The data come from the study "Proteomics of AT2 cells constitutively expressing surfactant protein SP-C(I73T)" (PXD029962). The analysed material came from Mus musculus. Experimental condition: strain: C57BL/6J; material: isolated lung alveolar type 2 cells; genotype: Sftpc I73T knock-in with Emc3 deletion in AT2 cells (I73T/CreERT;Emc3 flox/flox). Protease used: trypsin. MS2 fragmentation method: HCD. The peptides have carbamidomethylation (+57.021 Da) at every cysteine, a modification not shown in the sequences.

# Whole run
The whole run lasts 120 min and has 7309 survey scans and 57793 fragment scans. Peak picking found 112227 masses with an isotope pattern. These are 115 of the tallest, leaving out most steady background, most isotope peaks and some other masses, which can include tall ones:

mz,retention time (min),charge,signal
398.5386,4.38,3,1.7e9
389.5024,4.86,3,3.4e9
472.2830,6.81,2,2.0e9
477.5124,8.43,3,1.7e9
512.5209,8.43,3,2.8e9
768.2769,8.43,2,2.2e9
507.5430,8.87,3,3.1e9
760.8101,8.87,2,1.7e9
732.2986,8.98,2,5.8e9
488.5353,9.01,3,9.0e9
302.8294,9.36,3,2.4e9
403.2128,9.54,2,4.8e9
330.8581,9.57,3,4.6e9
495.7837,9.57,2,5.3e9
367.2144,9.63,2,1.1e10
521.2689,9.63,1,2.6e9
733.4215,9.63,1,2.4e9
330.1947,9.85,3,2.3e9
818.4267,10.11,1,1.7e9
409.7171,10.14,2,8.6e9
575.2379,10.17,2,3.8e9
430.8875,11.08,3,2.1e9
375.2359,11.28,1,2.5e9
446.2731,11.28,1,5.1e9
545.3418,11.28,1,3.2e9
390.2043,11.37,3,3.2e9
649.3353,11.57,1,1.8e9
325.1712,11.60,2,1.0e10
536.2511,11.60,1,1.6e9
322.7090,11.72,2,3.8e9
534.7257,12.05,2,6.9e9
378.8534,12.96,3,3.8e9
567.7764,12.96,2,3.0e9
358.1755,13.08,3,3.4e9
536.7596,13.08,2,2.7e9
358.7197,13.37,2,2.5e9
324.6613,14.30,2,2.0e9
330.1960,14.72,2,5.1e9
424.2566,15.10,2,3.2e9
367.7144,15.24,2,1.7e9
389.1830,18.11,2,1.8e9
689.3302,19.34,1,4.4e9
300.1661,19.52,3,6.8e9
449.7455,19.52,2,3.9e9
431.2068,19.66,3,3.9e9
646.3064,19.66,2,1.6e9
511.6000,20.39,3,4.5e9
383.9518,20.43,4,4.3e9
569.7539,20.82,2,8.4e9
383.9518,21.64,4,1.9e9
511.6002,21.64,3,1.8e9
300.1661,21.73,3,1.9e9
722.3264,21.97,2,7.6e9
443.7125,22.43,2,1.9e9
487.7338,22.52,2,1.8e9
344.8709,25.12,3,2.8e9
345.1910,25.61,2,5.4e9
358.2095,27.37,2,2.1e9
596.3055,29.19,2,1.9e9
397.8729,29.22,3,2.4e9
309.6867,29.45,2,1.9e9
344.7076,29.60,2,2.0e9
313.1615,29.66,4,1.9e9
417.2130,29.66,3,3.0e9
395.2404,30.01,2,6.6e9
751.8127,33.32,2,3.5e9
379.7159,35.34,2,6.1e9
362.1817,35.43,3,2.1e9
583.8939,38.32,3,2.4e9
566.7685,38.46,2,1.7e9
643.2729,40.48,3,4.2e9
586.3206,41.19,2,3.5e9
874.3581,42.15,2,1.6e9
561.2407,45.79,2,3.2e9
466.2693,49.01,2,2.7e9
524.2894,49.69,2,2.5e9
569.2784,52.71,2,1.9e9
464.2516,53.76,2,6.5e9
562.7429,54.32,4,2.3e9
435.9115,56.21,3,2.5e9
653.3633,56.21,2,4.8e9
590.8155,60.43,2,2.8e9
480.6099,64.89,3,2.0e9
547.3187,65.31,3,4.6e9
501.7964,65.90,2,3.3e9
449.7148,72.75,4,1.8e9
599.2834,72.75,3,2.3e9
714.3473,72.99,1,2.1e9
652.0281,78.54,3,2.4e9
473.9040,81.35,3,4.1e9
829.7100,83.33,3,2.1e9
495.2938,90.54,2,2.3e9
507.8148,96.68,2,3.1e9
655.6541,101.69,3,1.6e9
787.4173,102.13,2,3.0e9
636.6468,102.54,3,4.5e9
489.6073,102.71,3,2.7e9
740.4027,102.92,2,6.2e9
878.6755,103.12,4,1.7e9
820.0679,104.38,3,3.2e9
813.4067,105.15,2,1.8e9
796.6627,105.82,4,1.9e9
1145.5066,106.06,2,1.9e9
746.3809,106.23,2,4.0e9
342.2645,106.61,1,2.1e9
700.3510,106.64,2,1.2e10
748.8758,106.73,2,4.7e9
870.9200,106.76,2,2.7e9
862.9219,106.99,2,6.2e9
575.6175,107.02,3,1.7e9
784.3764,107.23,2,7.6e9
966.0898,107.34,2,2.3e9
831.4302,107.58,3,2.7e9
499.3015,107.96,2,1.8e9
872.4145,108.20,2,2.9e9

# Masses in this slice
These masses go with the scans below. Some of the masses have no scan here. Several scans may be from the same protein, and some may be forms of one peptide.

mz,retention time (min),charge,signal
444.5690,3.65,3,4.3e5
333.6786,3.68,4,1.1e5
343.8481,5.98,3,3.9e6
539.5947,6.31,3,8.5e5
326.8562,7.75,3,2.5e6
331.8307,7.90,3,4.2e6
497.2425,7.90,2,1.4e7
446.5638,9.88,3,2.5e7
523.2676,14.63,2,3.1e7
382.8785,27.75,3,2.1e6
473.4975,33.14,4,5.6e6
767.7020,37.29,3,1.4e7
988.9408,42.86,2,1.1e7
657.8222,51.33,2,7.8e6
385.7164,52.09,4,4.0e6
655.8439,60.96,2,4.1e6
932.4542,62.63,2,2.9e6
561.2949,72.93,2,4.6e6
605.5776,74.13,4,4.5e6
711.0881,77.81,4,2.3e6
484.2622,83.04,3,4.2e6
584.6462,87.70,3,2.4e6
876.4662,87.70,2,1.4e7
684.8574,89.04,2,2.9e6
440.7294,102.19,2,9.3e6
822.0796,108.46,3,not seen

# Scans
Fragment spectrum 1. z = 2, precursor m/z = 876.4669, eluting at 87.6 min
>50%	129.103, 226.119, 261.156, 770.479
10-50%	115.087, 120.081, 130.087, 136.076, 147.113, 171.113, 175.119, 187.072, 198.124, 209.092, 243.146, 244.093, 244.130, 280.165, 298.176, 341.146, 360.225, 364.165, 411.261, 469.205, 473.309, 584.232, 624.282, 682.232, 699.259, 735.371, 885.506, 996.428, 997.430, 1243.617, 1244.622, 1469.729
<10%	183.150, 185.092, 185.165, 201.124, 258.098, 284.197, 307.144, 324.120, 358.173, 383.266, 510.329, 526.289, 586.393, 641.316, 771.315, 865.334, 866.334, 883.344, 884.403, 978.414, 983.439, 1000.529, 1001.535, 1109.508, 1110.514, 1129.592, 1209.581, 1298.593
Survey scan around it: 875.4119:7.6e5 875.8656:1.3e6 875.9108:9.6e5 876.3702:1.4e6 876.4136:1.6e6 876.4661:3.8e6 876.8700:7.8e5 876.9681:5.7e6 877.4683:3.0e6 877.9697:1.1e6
Fragment ions:
147.113 y1
261.156 y2
360.225 y3
473.309 y4
586.393 y5
770.479 y7
885.506 y8
1000.529 y9
1243.617 y11
171.113 b2
284.197 b3
129.103 y1-H2O
130.087 y1-NH3
243.146 y2-H2O
244.130 y2-NH3
735.371 b7-NH3
280.165 int(PSL-H2O)
298.176 int(PSL)
341.146 int(PQD)
411.261 int(PSLL)
469.205 int(PQDQ)
510.329 int(PSLLV)
584.232 int(PQDQD)
699.259 int(PQDQDD)
1001.535 y9 iso1
Peptide matches:
#1 LGLPQDQDDPSLLVNK (confidence 99%)
Protein: Specifically androgen-regulated gene protein (Sarg, Q8BI29)

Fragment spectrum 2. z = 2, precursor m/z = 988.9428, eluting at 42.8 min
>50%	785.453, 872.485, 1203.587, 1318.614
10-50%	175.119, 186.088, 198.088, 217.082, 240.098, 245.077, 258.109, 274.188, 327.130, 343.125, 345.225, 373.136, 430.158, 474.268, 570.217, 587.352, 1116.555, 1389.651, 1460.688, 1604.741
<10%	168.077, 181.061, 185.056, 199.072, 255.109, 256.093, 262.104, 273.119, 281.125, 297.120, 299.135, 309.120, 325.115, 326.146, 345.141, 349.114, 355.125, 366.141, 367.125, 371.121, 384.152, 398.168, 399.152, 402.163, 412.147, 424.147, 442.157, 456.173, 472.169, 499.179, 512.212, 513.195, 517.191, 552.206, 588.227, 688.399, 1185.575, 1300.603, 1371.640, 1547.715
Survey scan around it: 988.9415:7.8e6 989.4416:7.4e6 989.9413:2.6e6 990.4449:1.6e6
Fragment ions:
175.119 y1
274.188 y2
345.225 y3
474.268 y4
587.352 y5
688.399 y6
785.453 y7
872.485 y8
1116.555 y10
1203.587 y11
1318.614 y12
1389.651 y13
1460.688 y14
1547.715 y15
1604.741 y16
245.077 b2
373.136 b3
430.158 b4
517.191 b5
588.227 b6
1185.575 y11-H2O
1300.603 y12-H2O
1371.640 y13-H2O
355.125 b3-H2O
412.147 b4-H2O
499.179 b5-H2O
570.217 b6-H2O
217.082 a2
345.141 a3
402.163 a4
186.088 int(QG)
240.098 int(EQ-H2O)
255.109 int(QGS-H2O)
258.109 int(EQ)
273.119 int(QGS)
Peptide matches:
#1 DEQGSAADSEDSPTIEAVR (confidence 99%)
Protein: Delta-aminolevulinic acid dehydratase (Alad, P10518)

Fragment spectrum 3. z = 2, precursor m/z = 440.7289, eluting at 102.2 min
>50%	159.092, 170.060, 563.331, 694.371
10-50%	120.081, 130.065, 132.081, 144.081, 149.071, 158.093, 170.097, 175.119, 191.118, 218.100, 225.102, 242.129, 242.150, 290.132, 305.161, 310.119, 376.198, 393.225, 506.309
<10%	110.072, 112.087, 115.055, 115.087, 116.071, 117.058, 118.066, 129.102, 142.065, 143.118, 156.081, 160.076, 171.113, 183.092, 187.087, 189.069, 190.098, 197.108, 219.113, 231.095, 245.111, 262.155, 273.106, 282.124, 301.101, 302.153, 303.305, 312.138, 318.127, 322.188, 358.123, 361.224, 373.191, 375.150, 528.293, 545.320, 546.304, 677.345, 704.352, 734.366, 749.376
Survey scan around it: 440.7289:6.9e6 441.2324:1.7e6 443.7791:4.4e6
Fragment ions:
175.119 y1
322.188 y2
393.225 y3
506.309 y4
563.331 y5
694.371 y6
318.127 b2
375.150 b3
158.093 y1-NH3
305.161 y2-NH3
376.198 y3-NH3
546.304 y5-NH3
677.345 y6-NH3
290.132 a2
143.118 int(GI-CO)
171.113 int(GI)
189.069 int(MG)
191.118 int(AF-CO)
219.113 int(AF)
242.150 int(GIA)
302.153 int(MGI)
373.191 int(MGIA)
112.087 Imm-R-NH3
120.081 Imm-F
159.092 Imm-W
Peptide matches:
#1 WMGIAFR (confidence 99%)
Protein: Heterogeneous nuclear ribonucleoprotein U-like protein 1 (Hnrnpul1, Q8VDM6)

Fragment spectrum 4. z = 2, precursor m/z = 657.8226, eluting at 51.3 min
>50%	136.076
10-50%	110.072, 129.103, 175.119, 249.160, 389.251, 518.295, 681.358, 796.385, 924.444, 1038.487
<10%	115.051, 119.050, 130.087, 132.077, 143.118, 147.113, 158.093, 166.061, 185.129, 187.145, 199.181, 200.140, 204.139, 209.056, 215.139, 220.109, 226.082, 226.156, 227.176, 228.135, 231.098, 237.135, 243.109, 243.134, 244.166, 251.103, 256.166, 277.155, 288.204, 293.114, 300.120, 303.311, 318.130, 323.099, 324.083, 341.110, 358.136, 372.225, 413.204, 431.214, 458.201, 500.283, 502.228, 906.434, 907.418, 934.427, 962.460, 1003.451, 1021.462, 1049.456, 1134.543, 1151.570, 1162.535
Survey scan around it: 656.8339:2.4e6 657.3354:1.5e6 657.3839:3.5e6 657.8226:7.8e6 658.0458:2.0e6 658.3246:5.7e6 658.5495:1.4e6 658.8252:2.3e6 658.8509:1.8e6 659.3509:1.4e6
Fragment ions:
175.119 y1
288.204 y2
389.251 y3
518.295 y4
681.358 y5
796.385 y6
924.444 y7
1038.487 y8
1151.570 y9
277.155 b2
158.093 y1-NH3
372.225 y3-NH3
500.283 y4-H2O
906.434 y7-H2O
907.418 y7-NH3
1021.462 y8-NH3
1134.543 y9-NH3
502.228 b4-NH3
249.160 a2
187.145 int(TL-CO)
200.140 int(LN-CO)
215.139 int(TL)
228.135 int(LN)
231.098 int(ET)
243.109 int(NQ)
293.114 int(YE)
358.136 int(NQD)
136.076 Imm-Y
Peptide matches:
#1 YLNQDYETLR (confidence 99%)
Protein: Calpain-2 catalytic subunit (Capn2, O08529)

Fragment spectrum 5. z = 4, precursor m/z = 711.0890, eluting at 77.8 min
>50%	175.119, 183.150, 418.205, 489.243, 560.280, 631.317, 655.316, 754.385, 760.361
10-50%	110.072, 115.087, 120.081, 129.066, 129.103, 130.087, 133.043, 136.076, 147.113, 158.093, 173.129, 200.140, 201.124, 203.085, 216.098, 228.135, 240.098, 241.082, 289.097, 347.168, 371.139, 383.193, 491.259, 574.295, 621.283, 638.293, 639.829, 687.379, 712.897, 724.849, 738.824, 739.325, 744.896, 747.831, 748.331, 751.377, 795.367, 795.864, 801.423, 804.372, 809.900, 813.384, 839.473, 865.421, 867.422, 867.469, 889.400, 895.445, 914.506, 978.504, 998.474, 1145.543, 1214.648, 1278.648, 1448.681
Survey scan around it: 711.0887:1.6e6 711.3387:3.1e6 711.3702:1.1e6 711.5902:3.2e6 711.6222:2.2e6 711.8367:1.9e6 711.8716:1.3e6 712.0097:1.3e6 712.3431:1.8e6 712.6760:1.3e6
Fragment ions:
175.119 y1
347.168 y3
418.205 y4
489.243 y5
560.280 y6
631.317 y7
760.361 y8
889.400 y9
655.316 b11^2
158.093 y1-NH3
240.098 b2-NH3
371.139 b3-NH3
621.283 b5-NH3
747.831 b13-NH3^2
804.372 b14-NH3^2
129.066 int(AG)
173.129 int(SL-CO)
201.124 int(SL)
216.098 int(SQ)
110.072 Imm-H
120.081 Imm-F
748.331 b13-NH3^2 iso1
Peptide matches:
#1 QQMLHAQTFHSDSLLSQEEAAAAGDR (confidence 90%)
Protein: CDP-diacylglycerol--glycerol-3-phosphate 3-phosphatidyltransferase, mitochondrial (Pgs1, Q8BHF7)

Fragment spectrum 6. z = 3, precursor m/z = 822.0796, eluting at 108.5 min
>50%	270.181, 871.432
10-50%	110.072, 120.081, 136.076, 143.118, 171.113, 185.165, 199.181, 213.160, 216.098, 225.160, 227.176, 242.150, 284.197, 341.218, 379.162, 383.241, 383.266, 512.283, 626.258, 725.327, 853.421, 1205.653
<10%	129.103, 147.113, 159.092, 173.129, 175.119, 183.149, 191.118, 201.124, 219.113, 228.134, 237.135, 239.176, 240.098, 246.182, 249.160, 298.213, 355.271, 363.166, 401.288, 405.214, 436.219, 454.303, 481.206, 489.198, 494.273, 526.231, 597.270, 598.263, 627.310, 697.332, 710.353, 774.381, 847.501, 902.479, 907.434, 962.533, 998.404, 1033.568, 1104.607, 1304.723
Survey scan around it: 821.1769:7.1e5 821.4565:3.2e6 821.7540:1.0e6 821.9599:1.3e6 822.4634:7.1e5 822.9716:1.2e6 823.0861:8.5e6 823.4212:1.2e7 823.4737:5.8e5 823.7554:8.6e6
Fragment ions:
147.113 y1
246.182 y2
383.241 y3
512.283 y4
627.310 y5
774.381 y6
871.432 y7
436.219 y7^2
171.113 b2
242.150 b3
129.103 y1-H2O
494.273 y4-H2O
853.421 y7-H2O
143.118 a2
298.213 int(LAL)
363.166 int(FSQ)
379.162 int(SQY)
405.214 int(QYL)
481.206 int(DEHV)
489.198 int(PFDE)
526.231 int(FSQY)
626.258 int(PFDEH)
725.327 int(PFDEHV)
110.072 Imm-H
120.081 Imm-F
136.076 Imm-Y
Peptide matches:
#1 GLALIAFSQYLQQCPFDEHVK (confidence 40%)
#2 other (confidence 60%)

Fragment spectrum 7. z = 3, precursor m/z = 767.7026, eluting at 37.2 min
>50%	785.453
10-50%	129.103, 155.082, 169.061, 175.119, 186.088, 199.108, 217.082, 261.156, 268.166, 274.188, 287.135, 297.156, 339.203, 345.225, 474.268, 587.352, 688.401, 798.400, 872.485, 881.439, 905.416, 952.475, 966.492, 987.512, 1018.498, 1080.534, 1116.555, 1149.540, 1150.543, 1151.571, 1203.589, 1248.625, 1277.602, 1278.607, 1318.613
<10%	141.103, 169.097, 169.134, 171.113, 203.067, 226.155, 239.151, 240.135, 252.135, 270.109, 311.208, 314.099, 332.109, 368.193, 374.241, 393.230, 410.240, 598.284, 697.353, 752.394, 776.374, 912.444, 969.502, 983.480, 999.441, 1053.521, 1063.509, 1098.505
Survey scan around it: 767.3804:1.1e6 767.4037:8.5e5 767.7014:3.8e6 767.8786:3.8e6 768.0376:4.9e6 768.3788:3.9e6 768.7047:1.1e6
Compared with scan 2, this peptide measures about 324.21 Da heavier. The peaks in common include scan 2's y4, y5, y6, y7, y8, y10, y11 and y12. Shifted by that mass: scan 2's b3 to 697.353 (b6 here), b6 to 912.444 (b9 here).
Fragment ions:
175.119 y1
274.188 y2
345.225 y3
474.268 y4
587.352 y5
688.401 y6
785.453 y7
393.230 y7^2
872.485 y8
987.512 y9
1116.555 y10
1203.589 y11
1318.613 y12
697.353 b6
912.444 b9
983.480 b10
1098.505 b11
969.502 y9-H2O
905.416 b18-H2O^2
169.134 a2
171.113 int(AV)
186.088 int(QG)
199.108 int(PT)
203.067 int(DS)
217.082 int(SE)
226.155 int(PK)
287.135 int(GSAA)
314.099 int(DSE-H2O)
332.109 int(DSE)
598.284 int(PKDEQ)
Peptide matches:
#1 VPKDEQGSAADSEDSPTIEAVR (confidence 99%)
Protein: Delta-aminolevulinic acid dehydratase (Alad, P10518)
Looks chimeric with: PGLAAASPAPPEAQEK (2+), giving b2 155.082, b3 268.166, b4 339.203, b5 410.240, y7 798.400, y9 966.492, y10 1053.521

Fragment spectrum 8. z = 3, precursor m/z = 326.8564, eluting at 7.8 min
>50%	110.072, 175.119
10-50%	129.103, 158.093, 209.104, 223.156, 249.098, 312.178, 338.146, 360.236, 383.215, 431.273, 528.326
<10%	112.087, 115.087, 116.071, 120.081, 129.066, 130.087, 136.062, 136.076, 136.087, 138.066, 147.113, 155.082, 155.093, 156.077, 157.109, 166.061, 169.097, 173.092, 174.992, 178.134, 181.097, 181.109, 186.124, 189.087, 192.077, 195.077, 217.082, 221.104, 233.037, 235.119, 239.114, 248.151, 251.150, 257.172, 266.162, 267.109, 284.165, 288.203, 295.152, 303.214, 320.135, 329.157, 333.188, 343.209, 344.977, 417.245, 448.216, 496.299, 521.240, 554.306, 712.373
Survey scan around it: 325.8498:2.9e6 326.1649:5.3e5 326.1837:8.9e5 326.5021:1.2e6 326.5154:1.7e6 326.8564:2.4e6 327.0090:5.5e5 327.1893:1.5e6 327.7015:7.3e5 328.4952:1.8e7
Fragment ions:
175.119 y1
303.214 y2
360.236 y3
431.273 y4
528.326 y5
338.146 b3
157.109 y1-H2O
158.093 y1-NH3
343.209 y3-NH3
320.135 b3-H2O
173.092 a2
129.066 int(AG)
169.097 int(PA)
186.124 int(GK)
223.156 int(HI-CO)
239.114 int(EH-CO)
249.098 int(EH-H2O)
251.150 int(HI)
267.109 int(EH)
110.072 Imm-H
112.087 Imm-R-NH3
Peptide matches:
#1 AEHIPAGKR (confidence 98%)
Protein: PDZ and LIM domain protein 5 (Pdlim5, Q8CI51)

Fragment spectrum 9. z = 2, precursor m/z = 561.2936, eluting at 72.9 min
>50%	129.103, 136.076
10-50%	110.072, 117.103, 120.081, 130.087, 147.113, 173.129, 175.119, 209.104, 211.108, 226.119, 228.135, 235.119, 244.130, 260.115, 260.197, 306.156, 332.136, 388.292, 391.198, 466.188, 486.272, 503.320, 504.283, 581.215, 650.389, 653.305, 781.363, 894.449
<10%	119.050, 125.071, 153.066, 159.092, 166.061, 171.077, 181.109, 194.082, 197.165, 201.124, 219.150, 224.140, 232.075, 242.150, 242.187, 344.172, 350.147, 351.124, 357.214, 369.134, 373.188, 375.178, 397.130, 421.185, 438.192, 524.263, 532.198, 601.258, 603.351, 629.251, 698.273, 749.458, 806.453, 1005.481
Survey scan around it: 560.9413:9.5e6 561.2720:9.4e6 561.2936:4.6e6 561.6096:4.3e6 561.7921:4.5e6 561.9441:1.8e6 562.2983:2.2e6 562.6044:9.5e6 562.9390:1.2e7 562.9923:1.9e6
Fragment ions:
175.119 y1
524.263 y3
653.305 y4
781.363 y5
894.449 y6
228.135 b2
344.172 y2-NH3
1005.481 y7-NH3
211.108 b2-NH3
136.076 Imm-Y
159.092 Imm-W
Peptide matches:
#1 VQLQEYWR (confidence 99%)
Protein: CDP-diacylglycerol--glycerol-3-phosphate 3-phosphatidyltransferase, mitochondrial (Pgs1, Q8BHF7)

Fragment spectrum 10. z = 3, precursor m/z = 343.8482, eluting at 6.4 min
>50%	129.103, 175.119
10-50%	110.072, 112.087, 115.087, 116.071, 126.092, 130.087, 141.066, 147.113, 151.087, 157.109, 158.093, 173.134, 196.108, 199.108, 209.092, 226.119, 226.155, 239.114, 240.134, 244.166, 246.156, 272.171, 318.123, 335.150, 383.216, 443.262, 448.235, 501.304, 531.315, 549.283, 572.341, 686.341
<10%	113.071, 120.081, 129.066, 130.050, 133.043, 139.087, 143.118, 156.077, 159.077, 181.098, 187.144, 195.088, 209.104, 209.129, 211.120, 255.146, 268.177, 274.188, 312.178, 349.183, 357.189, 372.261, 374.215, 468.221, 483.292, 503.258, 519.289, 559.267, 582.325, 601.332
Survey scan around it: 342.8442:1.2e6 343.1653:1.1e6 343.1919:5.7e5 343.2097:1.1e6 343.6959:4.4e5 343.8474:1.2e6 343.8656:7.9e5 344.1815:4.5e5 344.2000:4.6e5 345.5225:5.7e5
Fragment ions:
175.119 y1
335.150 y2
448.235 y3
549.283 y4
686.341 y5
157.109 y1-H2O
158.093 y1-NH3
318.123 y2-NH3
226.119 b2-NH3
113.071 b2-H2O^2
110.072 Imm-H
112.087 Imm-R-NH3
133.043 Imm-C(cam)
Peptide matches:
#1 NKTHTLCR (confidence 98%)
Protein: Large ribosomal subunit protein eL37 (Rpl37, Q9D823)

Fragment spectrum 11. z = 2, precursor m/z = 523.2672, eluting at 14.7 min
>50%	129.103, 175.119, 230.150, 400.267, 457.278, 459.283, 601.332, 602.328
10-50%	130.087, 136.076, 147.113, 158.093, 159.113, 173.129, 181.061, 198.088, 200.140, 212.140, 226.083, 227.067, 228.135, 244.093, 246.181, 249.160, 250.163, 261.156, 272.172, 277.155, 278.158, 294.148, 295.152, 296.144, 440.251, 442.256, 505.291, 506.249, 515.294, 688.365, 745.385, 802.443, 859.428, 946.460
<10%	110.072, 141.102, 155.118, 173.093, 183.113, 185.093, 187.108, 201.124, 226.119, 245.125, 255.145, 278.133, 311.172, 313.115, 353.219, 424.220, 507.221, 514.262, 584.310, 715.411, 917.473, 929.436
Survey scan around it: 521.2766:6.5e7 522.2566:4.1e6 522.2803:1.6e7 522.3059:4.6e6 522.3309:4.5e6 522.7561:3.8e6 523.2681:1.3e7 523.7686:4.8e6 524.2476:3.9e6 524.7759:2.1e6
Fragment ions:
175.119 y1
601.332 y5
688.365 y6
745.385 y7
859.428 y8
946.460 y9
187.108 b2
158.093 y1-NH3
584.310 y5-NH3
929.436 y9-NH3
159.113 a2
514.262 p-H2O^2
Peptide matches:
#1 VSNGSPSLER (confidence 99%)
Protein: Cyclin-dependent kinase inhibitor 1B (Cdkn1b, P46414)

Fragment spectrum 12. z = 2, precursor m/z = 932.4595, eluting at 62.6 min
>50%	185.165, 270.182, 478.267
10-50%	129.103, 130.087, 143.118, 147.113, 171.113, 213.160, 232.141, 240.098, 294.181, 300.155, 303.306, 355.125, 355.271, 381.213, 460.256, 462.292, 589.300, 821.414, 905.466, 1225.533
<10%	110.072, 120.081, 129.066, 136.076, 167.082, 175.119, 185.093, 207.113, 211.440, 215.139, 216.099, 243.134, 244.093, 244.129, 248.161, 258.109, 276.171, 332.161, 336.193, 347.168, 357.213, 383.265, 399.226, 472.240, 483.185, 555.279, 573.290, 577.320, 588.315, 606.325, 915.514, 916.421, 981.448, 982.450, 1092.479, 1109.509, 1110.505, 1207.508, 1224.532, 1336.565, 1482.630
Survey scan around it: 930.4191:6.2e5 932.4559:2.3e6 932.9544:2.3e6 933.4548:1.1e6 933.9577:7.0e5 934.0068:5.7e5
Fragment ions:
147.113 y1
294.181 y2
381.213 y3
478.267 y4
606.325 y5
821.414 y7
981.448 y8
1109.509 y9
1224.532 y10
213.160 b2
270.182 b3
383.265 b4
129.103 y1-H2O
130.087 y1-NH3
276.171 y2-H2O
460.256 y4-H2O
588.315 y5-H2O
589.300 y5-NH3
1092.479 y9-NH3
1207.508 y10-NH3
185.165 a2
355.271 a4
143.118 int(GL-CO)
167.082 int(PS-H2O)
171.113 int(GL)
185.093 int(PS)
215.139 int(LE-CO)
216.099 int(SQ)
240.098 int(EQ-H2O)
243.134 int(LE)
244.093 int(QD)
258.109 int(EQ)
300.155 int(GLE)
332.161 int(PSF)
399.226 int(VGLE)
120.081 Imm-F
982.450 y8 iso1
1110.505 y9 iso1
1225.533 y10 iso1
Peptide matches:
#1 LVGLEQDQCSQQPSFK (confidence 90%)
Protein: Specifically androgen-regulated gene protein (Sarg, Q8BI29)

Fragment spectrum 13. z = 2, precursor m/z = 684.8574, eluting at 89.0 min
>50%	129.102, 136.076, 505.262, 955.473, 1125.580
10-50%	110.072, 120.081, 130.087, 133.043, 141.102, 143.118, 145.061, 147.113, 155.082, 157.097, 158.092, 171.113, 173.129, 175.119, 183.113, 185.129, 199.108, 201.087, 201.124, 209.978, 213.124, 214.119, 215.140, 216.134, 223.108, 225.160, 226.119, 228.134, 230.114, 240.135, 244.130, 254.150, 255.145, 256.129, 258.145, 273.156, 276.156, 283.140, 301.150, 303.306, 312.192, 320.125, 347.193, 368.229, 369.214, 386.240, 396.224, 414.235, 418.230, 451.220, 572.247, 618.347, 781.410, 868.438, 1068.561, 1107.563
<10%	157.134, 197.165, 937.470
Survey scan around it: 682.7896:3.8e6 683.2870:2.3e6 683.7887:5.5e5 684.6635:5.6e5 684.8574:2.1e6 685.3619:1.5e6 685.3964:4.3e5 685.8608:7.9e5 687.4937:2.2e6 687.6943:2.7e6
Fragment ions:
147.113 y1
276.156 y2
347.193 y3
418.230 y4
505.262 y5
618.347 y6
781.410 y7
868.438 y8
955.473 y9
1068.561 y10
1125.580 y11
145.061 b2
244.130 b3
301.150 b4
414.235 b5
129.102 y1-H2O
130.087 y1-NH3
258.145 y2-H2O
937.470 y9-H2O
1107.563 y11-H2O
226.119 b3-H2O
283.140 b4-H2O
396.224 b5-H2O
216.134 a3
273.156 a4
386.240 a5
143.118 int(GL-CO)
157.097 int(GV)
171.113 int(GL)
173.129 int(LS-CO)
183.113 int(LS-H2O)
201.087 int(AE)
201.124 int(LS)
214.119 int(GVG)
230.114 int(SAA)
451.220 int(LSSY)
136.076 Imm-Y
Peptide matches:
#1 SGVGLSSYLSAAEK (confidence 99%)
Protein: Specifically androgen-regulated gene protein (Sarg, Q8BI29)

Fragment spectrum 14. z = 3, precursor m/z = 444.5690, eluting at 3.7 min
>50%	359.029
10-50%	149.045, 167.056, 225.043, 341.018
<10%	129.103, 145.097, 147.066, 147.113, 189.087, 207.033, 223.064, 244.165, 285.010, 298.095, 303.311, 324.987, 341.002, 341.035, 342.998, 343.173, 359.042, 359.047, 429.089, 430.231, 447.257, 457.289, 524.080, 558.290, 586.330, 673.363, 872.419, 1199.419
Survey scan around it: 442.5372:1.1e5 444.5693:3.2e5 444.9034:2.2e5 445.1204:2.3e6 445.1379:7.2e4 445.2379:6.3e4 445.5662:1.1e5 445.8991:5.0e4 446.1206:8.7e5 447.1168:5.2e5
Fragment ions:
147.113 y1
244.165 y2
457.289 y4
586.330 y5
673.363 y6
430.231 b4
558.290 b5
129.103 y1-H2O
Peptide matches:
#1 KTAEQTSEGRPK (confidence 90%)
Protein: Protein cordon-bleu (Cobl, Q5NBX1)

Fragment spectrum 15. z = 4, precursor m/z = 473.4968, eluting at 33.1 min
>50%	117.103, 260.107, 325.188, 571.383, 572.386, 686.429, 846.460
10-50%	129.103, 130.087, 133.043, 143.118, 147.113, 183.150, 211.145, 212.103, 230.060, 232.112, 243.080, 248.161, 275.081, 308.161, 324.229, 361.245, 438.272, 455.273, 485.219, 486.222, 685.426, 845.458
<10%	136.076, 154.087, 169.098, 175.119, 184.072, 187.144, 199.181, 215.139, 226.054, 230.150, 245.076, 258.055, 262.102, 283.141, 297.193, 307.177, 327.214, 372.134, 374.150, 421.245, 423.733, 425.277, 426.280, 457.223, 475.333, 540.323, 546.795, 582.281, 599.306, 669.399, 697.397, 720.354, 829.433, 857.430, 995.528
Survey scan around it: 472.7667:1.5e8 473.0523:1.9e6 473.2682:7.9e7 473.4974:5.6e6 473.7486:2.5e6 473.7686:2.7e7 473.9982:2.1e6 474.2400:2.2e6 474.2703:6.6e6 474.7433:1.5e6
Fragment ions:
175.119 y1
995.528 y9
546.795 y10^2
327.214 b3
455.273 b4
133.043 Imm-C(cam)
Peptide matches:
#1 RVAQPSCPPESHSLGLR (confidence 70%)
#2 other (confidence 30%)
Protein: Specifically androgen-regulated gene protein (Sarg, Q8BI29), if the peptide is right
Looks chimeric with: VCNPIITK (2+), giving y1 147.113, y2 248.161, b2 260.107, y3 361.245, b3 374.150, y5 571.383, y6 685.426, y7 845.458

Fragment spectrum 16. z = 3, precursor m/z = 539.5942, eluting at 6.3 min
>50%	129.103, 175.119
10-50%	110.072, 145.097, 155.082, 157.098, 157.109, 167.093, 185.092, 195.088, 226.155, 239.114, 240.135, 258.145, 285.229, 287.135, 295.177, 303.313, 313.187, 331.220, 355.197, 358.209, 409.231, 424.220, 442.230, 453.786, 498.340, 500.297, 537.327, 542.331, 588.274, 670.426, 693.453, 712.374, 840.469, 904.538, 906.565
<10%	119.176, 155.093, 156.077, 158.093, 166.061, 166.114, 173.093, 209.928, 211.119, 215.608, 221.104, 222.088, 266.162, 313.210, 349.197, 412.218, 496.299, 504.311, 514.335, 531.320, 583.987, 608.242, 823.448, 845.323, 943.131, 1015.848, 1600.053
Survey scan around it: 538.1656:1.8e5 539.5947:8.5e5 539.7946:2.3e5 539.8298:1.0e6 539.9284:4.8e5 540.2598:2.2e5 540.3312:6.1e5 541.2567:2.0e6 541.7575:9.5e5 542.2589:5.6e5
Fragment ions:
175.119 y1
331.220 y2
166.114 y2^2
588.274 y12^2
185.092 b2
313.187 b3
157.098 b3^2
442.230 b4
157.109 y1-H2O
158.093 y1-NH3
313.210 y2-H2O
295.177 b3-H2O
424.220 b4-H2O
355.197 int(PKE)
412.218 int(KEPG)
Peptide matches:
#1 SPKEPGEGGGTSSDRR (confidence 90%)
Protein: Rab11 family-interacting protein 1 (Rab11fip1, Q9D620)

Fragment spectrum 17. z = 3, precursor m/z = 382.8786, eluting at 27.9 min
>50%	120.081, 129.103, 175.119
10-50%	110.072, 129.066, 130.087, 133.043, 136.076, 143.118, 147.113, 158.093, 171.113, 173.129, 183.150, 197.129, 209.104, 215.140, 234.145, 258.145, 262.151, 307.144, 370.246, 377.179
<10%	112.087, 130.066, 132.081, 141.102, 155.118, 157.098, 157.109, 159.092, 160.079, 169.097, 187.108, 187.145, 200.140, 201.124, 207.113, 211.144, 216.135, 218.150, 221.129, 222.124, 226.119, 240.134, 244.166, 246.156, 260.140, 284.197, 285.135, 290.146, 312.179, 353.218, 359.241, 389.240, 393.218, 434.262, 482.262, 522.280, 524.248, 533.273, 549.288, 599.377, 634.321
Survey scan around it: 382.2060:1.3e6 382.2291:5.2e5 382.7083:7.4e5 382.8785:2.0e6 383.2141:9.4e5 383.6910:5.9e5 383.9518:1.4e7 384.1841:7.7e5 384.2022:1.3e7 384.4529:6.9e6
Fragment ions:
147.113 y1
234.145 y2
434.262 y4
549.288 y5
200.140 b2
370.246 b4
129.103 y1-H2O
130.087 y1-NH3
216.135 y2-H2O
141.102 b3-H2O^2
353.218 b4-NH3
Peptide matches:
#1 KAVAPMDSLSK (confidence 99%)
Protein: Specifically androgen-regulated gene protein (Sarg, Q8BI29)

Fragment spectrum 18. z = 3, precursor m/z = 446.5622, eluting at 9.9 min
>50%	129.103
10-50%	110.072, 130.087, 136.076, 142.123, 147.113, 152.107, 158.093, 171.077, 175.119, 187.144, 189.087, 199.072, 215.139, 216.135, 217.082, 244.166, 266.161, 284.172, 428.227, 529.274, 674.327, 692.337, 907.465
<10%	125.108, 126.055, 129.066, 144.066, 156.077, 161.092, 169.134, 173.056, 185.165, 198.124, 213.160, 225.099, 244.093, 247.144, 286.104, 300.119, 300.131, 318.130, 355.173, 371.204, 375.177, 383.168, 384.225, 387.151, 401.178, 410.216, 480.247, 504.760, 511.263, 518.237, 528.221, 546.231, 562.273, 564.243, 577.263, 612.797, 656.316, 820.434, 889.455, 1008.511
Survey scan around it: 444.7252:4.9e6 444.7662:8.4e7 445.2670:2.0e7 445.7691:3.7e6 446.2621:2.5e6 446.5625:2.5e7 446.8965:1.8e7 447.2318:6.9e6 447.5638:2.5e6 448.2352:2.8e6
Fragment ions:
147.113 y1
284.172 y2
371.204 y3
428.227 y4
529.274 y5
692.337 y6
820.434 y7
907.465 y8
1008.511 y9
504.760 y9^2
562.273 y10^2
612.797 y11^2
215.139 b2
129.103 y1-H2O
130.087 y1-NH3
266.161 y2-H2O
410.216 y4-H2O
511.263 y5-H2O
674.327 y6-H2O
889.455 y8-H2O
187.144 a2
300.119 int(TDT-H2O)
318.130 int(TDT)
383.168 int(TGSH)
480.247 int(TSKY)
110.072 Imm-H
136.076 Imm-Y
Peptide matches:
#1 LTDTSKYTGSHK (confidence 99%)
Protein: Tubulin polymerization-promoting protein family member 3 (Tppp3, Q9CRB6)

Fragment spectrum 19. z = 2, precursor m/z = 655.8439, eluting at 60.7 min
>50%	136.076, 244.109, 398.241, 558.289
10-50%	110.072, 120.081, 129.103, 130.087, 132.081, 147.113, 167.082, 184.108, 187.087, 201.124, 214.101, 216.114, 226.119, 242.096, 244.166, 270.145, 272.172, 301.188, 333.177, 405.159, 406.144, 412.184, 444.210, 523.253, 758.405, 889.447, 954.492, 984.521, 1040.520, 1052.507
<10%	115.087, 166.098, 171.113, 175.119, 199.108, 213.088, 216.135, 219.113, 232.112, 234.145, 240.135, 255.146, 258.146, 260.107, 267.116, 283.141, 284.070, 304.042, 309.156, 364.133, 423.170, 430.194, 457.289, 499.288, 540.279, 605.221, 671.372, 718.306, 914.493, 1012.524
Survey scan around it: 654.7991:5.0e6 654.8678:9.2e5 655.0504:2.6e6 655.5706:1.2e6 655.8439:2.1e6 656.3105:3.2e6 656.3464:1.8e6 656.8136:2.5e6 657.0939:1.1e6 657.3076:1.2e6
Fragment ions:
147.113 y1
301.188 y3
398.241 y4
499.288 y5
954.492 y9
244.109 b2
129.103 y1-H2O
130.087 y1-NH3
216.114 a2
Peptide matches:
#1 GWIPTQETPPGK (confidence 99%)
Protein: Specifically androgen-regulated gene protein (Sarg, Q8BI29)
Looks chimeric with: QMYMSLPQGEK (2+), giving b2 260.107, y3 333.177, b3 423.170, y5 558.289, y6 671.372, y7 758.405, y8 889.447, y9 1052.507

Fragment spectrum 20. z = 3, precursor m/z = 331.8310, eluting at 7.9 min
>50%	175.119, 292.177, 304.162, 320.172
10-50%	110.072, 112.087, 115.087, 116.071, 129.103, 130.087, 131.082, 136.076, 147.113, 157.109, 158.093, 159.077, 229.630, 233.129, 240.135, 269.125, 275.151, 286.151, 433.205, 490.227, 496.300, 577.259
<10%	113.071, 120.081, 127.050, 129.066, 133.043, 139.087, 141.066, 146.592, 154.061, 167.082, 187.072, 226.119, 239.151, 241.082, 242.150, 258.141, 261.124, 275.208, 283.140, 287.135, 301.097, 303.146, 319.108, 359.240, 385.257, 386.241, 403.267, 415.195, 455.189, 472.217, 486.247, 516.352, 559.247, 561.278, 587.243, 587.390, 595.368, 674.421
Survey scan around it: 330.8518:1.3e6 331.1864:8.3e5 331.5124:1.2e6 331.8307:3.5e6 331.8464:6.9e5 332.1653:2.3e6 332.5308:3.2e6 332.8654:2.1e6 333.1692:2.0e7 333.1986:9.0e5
Fragment ions:
175.119 y1
304.162 y2
433.205 y3
490.227 y4
577.259 y5
320.172 b2
561.278 b5
157.109 y1-H2O
158.093 y1-NH3
286.151 y2-H2O
287.135 y2-NH3
415.195 y3-H2O
472.217 y4-H2O
559.247 y5-H2O
303.146 b2-NH3
486.247 b4-H2O
292.177 a2
159.077 int(GE-CO)
187.072 int(GE)
233.129 int(YP-CO)
261.124 int(YP)
112.087 Imm-R-NH3
136.076 Imm-Y
Peptide matches:
#1 RYPSGEER (confidence 99%)
Protein: NADH dehydrogenase [ubiquinone] iron-sulfur protein 8, mitochondrial (Ndufs8, Q8K3J1)

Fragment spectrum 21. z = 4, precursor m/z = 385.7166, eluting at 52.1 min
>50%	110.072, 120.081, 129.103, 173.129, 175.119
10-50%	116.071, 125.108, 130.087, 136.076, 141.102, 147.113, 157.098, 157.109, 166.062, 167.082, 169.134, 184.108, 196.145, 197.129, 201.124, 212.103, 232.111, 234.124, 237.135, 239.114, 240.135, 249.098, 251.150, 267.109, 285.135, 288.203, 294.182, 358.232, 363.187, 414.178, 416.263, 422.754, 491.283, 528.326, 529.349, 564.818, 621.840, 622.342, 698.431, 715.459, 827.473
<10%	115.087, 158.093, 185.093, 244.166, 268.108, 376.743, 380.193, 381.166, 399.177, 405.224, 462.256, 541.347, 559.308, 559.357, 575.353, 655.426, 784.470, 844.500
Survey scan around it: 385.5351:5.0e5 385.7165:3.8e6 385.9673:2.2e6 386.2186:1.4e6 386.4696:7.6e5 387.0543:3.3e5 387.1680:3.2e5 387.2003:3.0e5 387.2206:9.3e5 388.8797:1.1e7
Fragment ions:
175.119 y1
715.459 y6
358.232 y6^2
844.500 y7
422.754 y7^2
491.283 y8^2
564.818 y9^2
621.840 y10^2
201.124 b2
157.109 y1-H2O
158.093 y1-NH3
528.326 y4-NH3
698.431 y6-NH3
827.473 y7-NH3
173.129 a2
157.098 int(SP-CO)
167.082 int(SP-H2O)
184.108 int(PN-CO)
185.093 int(SP)
212.103 int(PN)
239.114 int(HE-CO)
249.098 int(HE-H2O)
267.109 int(HE)
285.135 int(FH)
399.177 int(NFH)
414.178 int(FHE)
110.072 Imm-H
120.081 Imm-F
622.342 y10^2 iso1
Peptide matches:
#1 LSPNFHEAVTLRR (confidence 99%)
Protein: Prostaglandin reductase-3 (Ptgr3, Q8BGC4)

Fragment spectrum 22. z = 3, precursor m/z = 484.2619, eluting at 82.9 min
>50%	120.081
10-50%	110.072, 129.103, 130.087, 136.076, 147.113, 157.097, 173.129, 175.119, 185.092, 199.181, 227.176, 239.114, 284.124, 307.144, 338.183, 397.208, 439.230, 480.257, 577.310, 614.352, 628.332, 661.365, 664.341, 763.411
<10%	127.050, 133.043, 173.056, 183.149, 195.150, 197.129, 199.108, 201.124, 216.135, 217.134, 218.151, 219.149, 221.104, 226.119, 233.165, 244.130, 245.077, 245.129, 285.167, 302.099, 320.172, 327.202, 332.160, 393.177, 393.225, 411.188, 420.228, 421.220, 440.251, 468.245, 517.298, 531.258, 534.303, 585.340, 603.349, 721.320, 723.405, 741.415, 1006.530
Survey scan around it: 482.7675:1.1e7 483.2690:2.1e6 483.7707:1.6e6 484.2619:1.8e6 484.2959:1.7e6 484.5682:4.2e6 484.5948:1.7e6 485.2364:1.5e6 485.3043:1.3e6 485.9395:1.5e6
Fragment ions:
175.119 y1
393.225 y3
480.257 y4
577.310 y5
664.341 y6
763.411 y7
1006.530 y9
185.092 b2
332.160 b3
157.097 a2
120.081 Imm-F
Peptide matches:
#1 SPFLDKVSPSAFR (confidence 99%)
Protein: Specifically androgen-regulated gene protein (Sarg, Q8BI29)

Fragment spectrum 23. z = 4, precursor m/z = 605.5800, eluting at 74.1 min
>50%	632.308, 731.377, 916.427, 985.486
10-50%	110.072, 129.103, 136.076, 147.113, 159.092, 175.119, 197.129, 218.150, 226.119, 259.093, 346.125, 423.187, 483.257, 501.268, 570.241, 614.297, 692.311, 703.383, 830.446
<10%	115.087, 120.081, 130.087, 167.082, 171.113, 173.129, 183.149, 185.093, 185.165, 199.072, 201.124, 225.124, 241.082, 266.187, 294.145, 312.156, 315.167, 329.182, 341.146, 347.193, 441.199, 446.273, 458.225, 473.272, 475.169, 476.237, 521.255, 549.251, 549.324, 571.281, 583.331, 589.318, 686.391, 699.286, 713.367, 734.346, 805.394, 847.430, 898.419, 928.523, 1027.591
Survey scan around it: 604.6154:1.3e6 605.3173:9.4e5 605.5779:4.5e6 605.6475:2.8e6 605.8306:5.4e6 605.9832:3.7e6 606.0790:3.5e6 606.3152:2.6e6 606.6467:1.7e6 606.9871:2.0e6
Compared with scan 1, the neutral mass is about 667.37 Da heavier. The peaks in common include that scan's b2 and y1. Shifted by that mass: that scan's y2 to 928.523 (y8 here), y3 to 1027.591 (y9 here).
Fragment ions:
147.113 y1
549.324 y5
686.391 y6
928.523 y8
1027.591 y9
171.113 b2
129.103 y1-H2O
130.087 y1-NH3
266.187 b3-H2O
110.072 Imm-H
Peptide matches:
#1 LGLPQDQDDPSLLVNKHTSTLK (confidence 90%)
Protein: Specifically androgen-regulated gene protein (Sarg, Q8BI29)

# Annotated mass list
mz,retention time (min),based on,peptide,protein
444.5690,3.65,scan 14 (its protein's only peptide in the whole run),KTAEQTSEGRPK,Cobl (rests on one peptide)
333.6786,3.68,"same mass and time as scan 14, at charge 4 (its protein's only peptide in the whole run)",KTAEQTSEGRPK,Cobl (rests on one peptide)
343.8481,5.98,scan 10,NKTHTLCR,Rpl37
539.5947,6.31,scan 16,SPKEPGEGGGTSSDRR,Rab11fip1
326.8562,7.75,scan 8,AEHIPAGKR,Pdlim5
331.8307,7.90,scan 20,RYPSGEER,Ndufs8
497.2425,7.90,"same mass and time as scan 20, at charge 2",RYPSGEER,Ndufs8
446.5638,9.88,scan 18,LTDTSKYTGSHK,Tppp3
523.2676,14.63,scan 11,VSNGSPSLER,Cdkn1b
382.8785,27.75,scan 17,KAVAPMDSLSK,Sarg
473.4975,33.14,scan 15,RVAQPSCPPESHSLGLR (uncertain),"Sarg, if the peptide is right"
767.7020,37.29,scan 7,VPKDEQGSAADSEDSPTIEAVR,Alad
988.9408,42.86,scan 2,DEQGSAADSEDSPTIEAVR,Alad
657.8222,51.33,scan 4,YLNQDYETLR,Capn2
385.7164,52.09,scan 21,LSPNFHEAVTLRR,Ptgr3
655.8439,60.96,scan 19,GWIPTQETPPGK,Sarg
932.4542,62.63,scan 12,LVGLEQDQCSQQPSFK,Sarg
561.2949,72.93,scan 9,VQLQEYWR,Pgs1
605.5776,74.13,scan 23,LGLPQDQDDPSLLVNKHTSTLK,Sarg
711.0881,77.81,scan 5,QQMLHAQTFHSDSLLSQEEAAAAGDR,Pgs1
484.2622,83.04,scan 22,SPFLDKVSPSAFR,Sarg
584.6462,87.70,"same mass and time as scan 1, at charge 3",LGLPQDQDDPSLLVNK,Sarg
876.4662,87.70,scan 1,LGLPQDQDDPSLLVNK,Sarg
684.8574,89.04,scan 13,SGVGLSSYLSAAEK,Sarg
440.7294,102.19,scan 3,WMGIAFR,Hnrnpul1
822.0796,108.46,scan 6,GLALIAFSQYLQQCPFDEHVK (only a guess),-

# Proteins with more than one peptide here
- Scans 1, 12, 13, 17, 19, 22 and 23: 7 peptides of Specifically androgen-regulated gene protein (Sarg, Q8BI29). These scans cover residues 356-377, 415-437, 490-503, 517-529 and 552-567 of its 606 residues. Scan 15 may belong here too.
- Scans 2 and 7: 2 peptides of Delta-aminolevulinic acid dehydratase (Alad, P10518). These scans cover residues 85-106 of its 330 residues.
- Scans 5 and 9: 2 peptides of CDP-diacylglycerol--glycerol-3-phosphate 3-phosphatidyltransferase, mitochondrial (Pgs1, Q8BHF7). These scans cover residues 315-340 and 449-456 of its 553 residues.